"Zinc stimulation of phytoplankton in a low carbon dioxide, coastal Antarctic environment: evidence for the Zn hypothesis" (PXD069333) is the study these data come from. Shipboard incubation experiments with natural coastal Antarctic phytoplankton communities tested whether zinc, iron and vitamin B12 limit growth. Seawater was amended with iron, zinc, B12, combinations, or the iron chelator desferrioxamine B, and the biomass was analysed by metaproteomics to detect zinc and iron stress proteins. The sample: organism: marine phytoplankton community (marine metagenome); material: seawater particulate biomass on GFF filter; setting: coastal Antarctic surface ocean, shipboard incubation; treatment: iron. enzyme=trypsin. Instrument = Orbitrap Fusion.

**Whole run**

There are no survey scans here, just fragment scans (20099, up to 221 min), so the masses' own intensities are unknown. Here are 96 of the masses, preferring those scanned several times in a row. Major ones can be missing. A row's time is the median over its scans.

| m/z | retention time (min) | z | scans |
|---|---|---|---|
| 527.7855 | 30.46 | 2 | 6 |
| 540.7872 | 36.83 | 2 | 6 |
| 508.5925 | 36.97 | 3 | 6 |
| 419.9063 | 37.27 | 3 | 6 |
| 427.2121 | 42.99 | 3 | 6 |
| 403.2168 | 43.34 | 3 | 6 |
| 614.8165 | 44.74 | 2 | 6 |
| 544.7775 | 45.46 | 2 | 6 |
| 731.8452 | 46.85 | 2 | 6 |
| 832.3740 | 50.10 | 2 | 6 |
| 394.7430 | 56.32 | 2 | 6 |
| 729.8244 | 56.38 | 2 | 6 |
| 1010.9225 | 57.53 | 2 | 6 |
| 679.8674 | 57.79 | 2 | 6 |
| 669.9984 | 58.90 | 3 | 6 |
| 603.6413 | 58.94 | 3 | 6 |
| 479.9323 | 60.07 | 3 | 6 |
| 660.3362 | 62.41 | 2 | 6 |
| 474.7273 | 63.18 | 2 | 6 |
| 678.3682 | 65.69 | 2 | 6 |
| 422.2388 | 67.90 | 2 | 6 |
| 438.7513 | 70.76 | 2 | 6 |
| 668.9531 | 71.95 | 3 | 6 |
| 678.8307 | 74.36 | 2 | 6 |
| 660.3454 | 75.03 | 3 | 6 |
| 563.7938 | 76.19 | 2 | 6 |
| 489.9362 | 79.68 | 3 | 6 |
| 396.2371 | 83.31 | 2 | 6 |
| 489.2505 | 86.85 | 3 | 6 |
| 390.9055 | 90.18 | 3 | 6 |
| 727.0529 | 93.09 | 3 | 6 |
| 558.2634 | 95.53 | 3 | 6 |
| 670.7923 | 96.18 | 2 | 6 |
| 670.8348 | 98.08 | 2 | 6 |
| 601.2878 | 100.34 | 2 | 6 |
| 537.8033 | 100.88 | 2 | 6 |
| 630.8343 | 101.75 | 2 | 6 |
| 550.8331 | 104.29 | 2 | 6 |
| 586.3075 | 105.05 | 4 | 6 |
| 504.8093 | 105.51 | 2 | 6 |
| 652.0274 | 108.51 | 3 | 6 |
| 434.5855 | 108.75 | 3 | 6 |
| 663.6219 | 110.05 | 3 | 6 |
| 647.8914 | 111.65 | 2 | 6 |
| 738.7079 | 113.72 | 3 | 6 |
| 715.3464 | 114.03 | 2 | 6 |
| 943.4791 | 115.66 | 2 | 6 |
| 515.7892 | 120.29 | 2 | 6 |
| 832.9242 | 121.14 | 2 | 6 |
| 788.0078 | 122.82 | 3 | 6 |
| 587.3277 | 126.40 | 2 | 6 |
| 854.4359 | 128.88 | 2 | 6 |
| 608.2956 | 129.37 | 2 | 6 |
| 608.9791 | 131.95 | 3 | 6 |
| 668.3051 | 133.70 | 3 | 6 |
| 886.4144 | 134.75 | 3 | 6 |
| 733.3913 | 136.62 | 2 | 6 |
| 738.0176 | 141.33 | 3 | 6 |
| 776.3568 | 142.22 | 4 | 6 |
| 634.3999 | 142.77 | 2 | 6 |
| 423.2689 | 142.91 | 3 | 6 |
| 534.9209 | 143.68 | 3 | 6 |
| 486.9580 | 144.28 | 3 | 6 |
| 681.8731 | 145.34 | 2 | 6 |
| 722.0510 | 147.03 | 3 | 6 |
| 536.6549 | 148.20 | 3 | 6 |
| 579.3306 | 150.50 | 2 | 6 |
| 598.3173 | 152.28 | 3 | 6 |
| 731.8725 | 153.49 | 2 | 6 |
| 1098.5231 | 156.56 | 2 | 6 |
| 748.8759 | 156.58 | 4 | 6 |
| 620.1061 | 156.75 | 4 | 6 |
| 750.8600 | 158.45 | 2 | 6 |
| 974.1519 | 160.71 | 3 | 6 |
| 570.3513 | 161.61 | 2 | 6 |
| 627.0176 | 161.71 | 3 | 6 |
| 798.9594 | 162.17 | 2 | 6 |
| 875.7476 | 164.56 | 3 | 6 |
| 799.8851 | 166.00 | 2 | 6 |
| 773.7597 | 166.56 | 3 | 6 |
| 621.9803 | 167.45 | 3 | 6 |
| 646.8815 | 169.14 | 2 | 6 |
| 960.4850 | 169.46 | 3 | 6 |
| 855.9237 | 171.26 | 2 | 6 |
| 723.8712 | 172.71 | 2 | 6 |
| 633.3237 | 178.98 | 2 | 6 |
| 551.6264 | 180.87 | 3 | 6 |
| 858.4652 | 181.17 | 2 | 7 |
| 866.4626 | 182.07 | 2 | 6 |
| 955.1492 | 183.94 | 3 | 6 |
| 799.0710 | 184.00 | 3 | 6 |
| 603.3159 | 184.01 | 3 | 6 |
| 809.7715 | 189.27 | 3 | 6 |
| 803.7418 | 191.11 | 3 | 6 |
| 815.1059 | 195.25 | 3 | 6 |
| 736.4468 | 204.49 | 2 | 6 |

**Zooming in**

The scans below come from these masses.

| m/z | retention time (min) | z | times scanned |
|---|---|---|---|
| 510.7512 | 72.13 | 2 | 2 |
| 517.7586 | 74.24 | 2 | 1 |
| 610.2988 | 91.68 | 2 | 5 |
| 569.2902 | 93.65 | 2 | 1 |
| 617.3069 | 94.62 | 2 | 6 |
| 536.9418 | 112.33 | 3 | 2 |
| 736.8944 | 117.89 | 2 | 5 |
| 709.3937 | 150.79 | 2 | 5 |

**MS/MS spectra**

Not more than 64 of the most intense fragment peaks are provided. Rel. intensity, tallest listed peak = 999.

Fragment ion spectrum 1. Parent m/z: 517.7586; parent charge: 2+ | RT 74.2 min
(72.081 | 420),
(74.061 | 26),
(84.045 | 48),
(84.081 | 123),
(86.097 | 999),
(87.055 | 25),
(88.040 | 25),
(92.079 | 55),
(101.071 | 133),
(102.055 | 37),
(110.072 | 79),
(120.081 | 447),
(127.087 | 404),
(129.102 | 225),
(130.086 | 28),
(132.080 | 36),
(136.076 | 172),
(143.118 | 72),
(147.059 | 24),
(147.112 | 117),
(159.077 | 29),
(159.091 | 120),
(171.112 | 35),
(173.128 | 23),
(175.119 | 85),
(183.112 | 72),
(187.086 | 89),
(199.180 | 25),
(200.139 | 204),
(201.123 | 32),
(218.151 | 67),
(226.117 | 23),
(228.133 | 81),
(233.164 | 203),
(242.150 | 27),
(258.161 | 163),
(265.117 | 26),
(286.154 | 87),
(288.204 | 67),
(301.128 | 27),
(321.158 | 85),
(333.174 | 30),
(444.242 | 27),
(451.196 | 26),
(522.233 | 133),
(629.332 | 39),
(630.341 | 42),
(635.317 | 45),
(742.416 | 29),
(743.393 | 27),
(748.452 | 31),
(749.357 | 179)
Proposed sequence: VWNLTNC[Carbamidomethyl]K, probability 0.50 or VWNLSNC[Propionamide]K, probability 0.10
Assigned peaks, taking the likeliest candidate: 147.112 -> y1, 522.233 -> y4, 635.317 -> y5, 749.357 -> y6, 286.154 -> b2, 129.102 -> y1-H2O, 130.086 -> y1-NH3, 258.161 -> a2, 200.139 -> NL-CO internal, 228.133 -> NL internal, 301.128 -> WN internal, 72.081 -> imm(V), 74.061 -> imm(T), 84.081 -> imm(K-NH3), 86.097 -> imm(L/I), 87.055 -> imm(N), 159.091 -> imm(W)

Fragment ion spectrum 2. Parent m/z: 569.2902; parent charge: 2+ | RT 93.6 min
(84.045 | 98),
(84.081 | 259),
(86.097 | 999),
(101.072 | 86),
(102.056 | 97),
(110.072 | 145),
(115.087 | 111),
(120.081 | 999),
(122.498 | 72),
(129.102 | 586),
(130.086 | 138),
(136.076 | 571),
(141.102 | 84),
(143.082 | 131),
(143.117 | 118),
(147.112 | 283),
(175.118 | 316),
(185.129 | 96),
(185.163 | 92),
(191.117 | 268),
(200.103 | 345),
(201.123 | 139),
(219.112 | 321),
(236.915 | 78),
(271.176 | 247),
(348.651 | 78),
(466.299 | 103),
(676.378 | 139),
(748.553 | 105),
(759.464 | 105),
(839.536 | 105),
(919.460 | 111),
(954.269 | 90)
Proposed sequence: no confident match

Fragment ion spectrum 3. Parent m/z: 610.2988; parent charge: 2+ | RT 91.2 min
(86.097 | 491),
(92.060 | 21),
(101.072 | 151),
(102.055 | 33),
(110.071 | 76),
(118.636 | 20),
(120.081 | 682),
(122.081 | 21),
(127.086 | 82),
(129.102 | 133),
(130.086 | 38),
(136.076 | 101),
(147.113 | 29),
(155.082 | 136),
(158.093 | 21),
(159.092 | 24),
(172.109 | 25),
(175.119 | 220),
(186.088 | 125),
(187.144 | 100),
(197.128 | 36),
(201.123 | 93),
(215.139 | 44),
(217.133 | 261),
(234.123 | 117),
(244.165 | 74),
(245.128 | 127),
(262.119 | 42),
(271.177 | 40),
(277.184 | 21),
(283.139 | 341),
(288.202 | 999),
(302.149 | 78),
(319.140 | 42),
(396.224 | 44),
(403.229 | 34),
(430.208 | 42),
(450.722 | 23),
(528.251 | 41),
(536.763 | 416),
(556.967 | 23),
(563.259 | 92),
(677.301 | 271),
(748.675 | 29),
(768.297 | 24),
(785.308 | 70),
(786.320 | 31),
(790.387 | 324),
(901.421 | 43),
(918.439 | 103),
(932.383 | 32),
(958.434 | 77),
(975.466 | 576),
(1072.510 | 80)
Proposed sequence: FPGQLNC[Carbamidomethyl]DLR, probability 0.99
Assigned peaks: 175.119 -> y1, 288.202 -> y2, 403.229 -> y3, 563.259 -> y4, 677.301 -> y5, 790.387 -> y6, 918.439 -> y7, 975.466 -> y8, 1072.510 -> y9, 536.763 -> y9(2+), 245.128 -> b2, 302.149 -> b3, 430.208 -> b4, 932.383 -> b8, 158.093 -> y1-NH3, 271.177 -> y2-NH3, 901.421 -> y7-NH3, 450.722 -> y7-H2O(2+), 958.434 -> y8-NH3, 528.251 -> y9-NH3(2+), 217.133 -> a2, 127.086 -> PG-CO internal, 155.082 -> PG internal, 186.088 -> GQ internal, 283.139 -> PGQ internal, 396.224 -> PGQL internal, 86.097 -> imm(L/I), 101.072 -> imm(Q), 120.081 -> imm(F)

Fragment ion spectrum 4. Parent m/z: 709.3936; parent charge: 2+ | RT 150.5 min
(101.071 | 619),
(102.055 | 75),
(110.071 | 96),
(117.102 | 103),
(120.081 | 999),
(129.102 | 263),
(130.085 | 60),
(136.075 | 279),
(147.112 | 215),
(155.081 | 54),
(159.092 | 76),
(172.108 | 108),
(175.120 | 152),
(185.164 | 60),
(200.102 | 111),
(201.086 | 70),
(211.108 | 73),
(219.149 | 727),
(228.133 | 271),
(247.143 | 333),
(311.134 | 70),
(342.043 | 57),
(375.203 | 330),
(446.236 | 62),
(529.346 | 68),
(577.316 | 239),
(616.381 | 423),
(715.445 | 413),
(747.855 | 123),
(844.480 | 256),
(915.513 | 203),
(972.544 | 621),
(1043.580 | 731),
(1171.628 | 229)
Proposed sequence: FVQAGAEVSALLGR, probability 0.99
Assigned peaks: 175.120 -> y1, 529.346 -> y5, 616.381 -> y6, 715.445 -> y7, 844.480 -> y8, 915.513 -> y9, 972.544 -> y10, 1043.580 -> y11, 1171.628 -> y12, 247.143 -> b2, 375.203 -> b3, 446.236 -> b4, 577.316 -> y12-H2O(2+), 219.149 -> a2, 172.108 -> QA-CO internal, 200.102 -> QA internal, 201.086 -> AE internal, 228.133 -> VQ internal, 101.071 -> imm(Q), 102.055 -> imm(E), 120.081 -> imm(F)

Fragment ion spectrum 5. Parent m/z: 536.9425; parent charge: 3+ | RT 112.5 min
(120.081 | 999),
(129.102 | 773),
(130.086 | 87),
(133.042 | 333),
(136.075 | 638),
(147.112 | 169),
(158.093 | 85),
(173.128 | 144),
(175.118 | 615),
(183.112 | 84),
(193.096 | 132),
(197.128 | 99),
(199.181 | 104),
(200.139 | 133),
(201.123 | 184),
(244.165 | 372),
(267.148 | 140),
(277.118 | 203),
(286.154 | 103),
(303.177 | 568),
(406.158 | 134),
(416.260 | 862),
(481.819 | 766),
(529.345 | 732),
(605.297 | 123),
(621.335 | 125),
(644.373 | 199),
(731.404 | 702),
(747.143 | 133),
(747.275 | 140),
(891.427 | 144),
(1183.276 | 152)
Proposed sequence: AKFEELC[Carbamidomethyl]SDLIQR, probability 0.99
Assigned peaks: 175.118 -> y1, 303.177 -> y2, 416.260 -> y3, 529.345 -> y4, 644.373 -> y5, 731.404 -> y6, 891.427 -> y7, 200.139 -> b2, 605.297 -> b5, 158.093 -> y1-NH3, 286.154 -> y2-NH3, 183.112 -> b2-NH3, 277.118 -> FE internal, 406.158 -> FEE internal, 120.081 -> imm(F), 133.042 -> imm(C(cam))

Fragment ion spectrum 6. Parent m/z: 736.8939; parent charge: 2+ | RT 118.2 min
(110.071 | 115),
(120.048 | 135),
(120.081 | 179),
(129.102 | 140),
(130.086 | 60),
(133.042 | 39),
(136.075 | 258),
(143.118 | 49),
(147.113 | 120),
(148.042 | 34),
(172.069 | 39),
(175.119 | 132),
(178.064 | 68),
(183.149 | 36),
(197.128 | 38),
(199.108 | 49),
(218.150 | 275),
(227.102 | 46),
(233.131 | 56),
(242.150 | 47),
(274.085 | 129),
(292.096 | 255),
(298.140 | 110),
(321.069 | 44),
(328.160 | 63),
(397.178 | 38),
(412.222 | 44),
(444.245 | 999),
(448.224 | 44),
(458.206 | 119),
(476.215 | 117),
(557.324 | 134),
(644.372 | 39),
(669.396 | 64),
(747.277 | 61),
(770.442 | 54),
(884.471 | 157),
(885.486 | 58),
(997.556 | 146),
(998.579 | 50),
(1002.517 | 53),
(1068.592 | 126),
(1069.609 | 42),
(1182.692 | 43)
Proposed sequence: GSM[Oxidation]LAINNVLPEAK, probability 0.99
Assigned peaks: 147.113 -> y1, 218.150 -> y2, 444.245 -> y4, 557.324 -> y5, 770.442 -> y7, 884.471 -> y8, 997.556 -> y9, 1068.592 -> y10, 292.096 -> b3, 476.215 -> b5, 129.102 -> y1-H2O, 130.086 -> y1-NH3, 274.085 -> b3-H2O, 458.206 -> b5-H2O, 448.224 -> a5, 199.108 -> PE-CO internal, 227.102 -> PE internal, 298.140 -> PEA internal, 328.160 -> NNV internal

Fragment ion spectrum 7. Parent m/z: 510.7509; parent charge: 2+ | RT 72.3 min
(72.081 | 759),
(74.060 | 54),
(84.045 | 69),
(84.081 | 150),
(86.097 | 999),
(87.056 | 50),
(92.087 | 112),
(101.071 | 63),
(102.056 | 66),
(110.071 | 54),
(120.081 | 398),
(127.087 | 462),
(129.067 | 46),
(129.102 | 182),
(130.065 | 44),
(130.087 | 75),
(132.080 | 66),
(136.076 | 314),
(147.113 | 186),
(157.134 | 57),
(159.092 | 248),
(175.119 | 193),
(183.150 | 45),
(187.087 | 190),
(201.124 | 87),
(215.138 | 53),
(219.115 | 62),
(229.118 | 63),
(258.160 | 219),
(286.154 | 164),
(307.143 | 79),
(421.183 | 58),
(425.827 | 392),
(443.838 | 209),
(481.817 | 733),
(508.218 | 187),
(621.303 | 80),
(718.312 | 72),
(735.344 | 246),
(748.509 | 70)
Proposed sequence: VWNLSNC[Carbamidomethyl]K, probability 0.99
Assigned peaks: 147.113 -> y1, 307.143 -> y2, 421.183 -> y3, 508.218 -> y4, 621.303 -> y5, 735.344 -> y6, 286.154 -> b2, 129.102 -> y1-H2O, 130.087 -> y1-NH3, 718.312 -> y6-NH3, 258.160 -> a2, 201.124 -> LS internal, 72.081 -> imm(V), 84.081 -> imm(K-NH3), 86.097 -> imm(L/I), 87.056 -> imm(N), 159.092 -> imm(W)

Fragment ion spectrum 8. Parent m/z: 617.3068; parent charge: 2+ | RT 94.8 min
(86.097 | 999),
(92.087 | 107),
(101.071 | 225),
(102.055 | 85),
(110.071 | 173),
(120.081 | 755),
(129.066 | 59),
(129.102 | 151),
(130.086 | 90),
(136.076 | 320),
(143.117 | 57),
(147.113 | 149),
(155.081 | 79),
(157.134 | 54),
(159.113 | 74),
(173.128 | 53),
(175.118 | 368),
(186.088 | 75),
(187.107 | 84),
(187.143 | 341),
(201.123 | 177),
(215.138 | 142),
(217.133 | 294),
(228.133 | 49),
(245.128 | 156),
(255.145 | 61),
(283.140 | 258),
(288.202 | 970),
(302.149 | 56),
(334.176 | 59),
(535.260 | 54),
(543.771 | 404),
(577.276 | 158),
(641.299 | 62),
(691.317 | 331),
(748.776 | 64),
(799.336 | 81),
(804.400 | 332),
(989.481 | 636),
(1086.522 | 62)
Proposed sequence: unknown

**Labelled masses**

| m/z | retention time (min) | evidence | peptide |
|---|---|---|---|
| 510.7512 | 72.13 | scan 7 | VWNLSNC[Carbamidomethyl]K |
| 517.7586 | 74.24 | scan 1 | VWNLTNC[Carbamidomethyl]K (uncertain) |
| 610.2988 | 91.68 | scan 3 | FPGQLNC[Carbamidomethyl]DLR |
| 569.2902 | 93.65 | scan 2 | unassigned |
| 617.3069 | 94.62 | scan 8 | unassigned |
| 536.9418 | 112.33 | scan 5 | AKFEELC[Carbamidomethyl]SDLIQR |
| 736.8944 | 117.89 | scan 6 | GSM[Oxidation]LAINNVLPEAK |
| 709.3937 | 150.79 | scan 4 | FVQAGAEVSALLGR |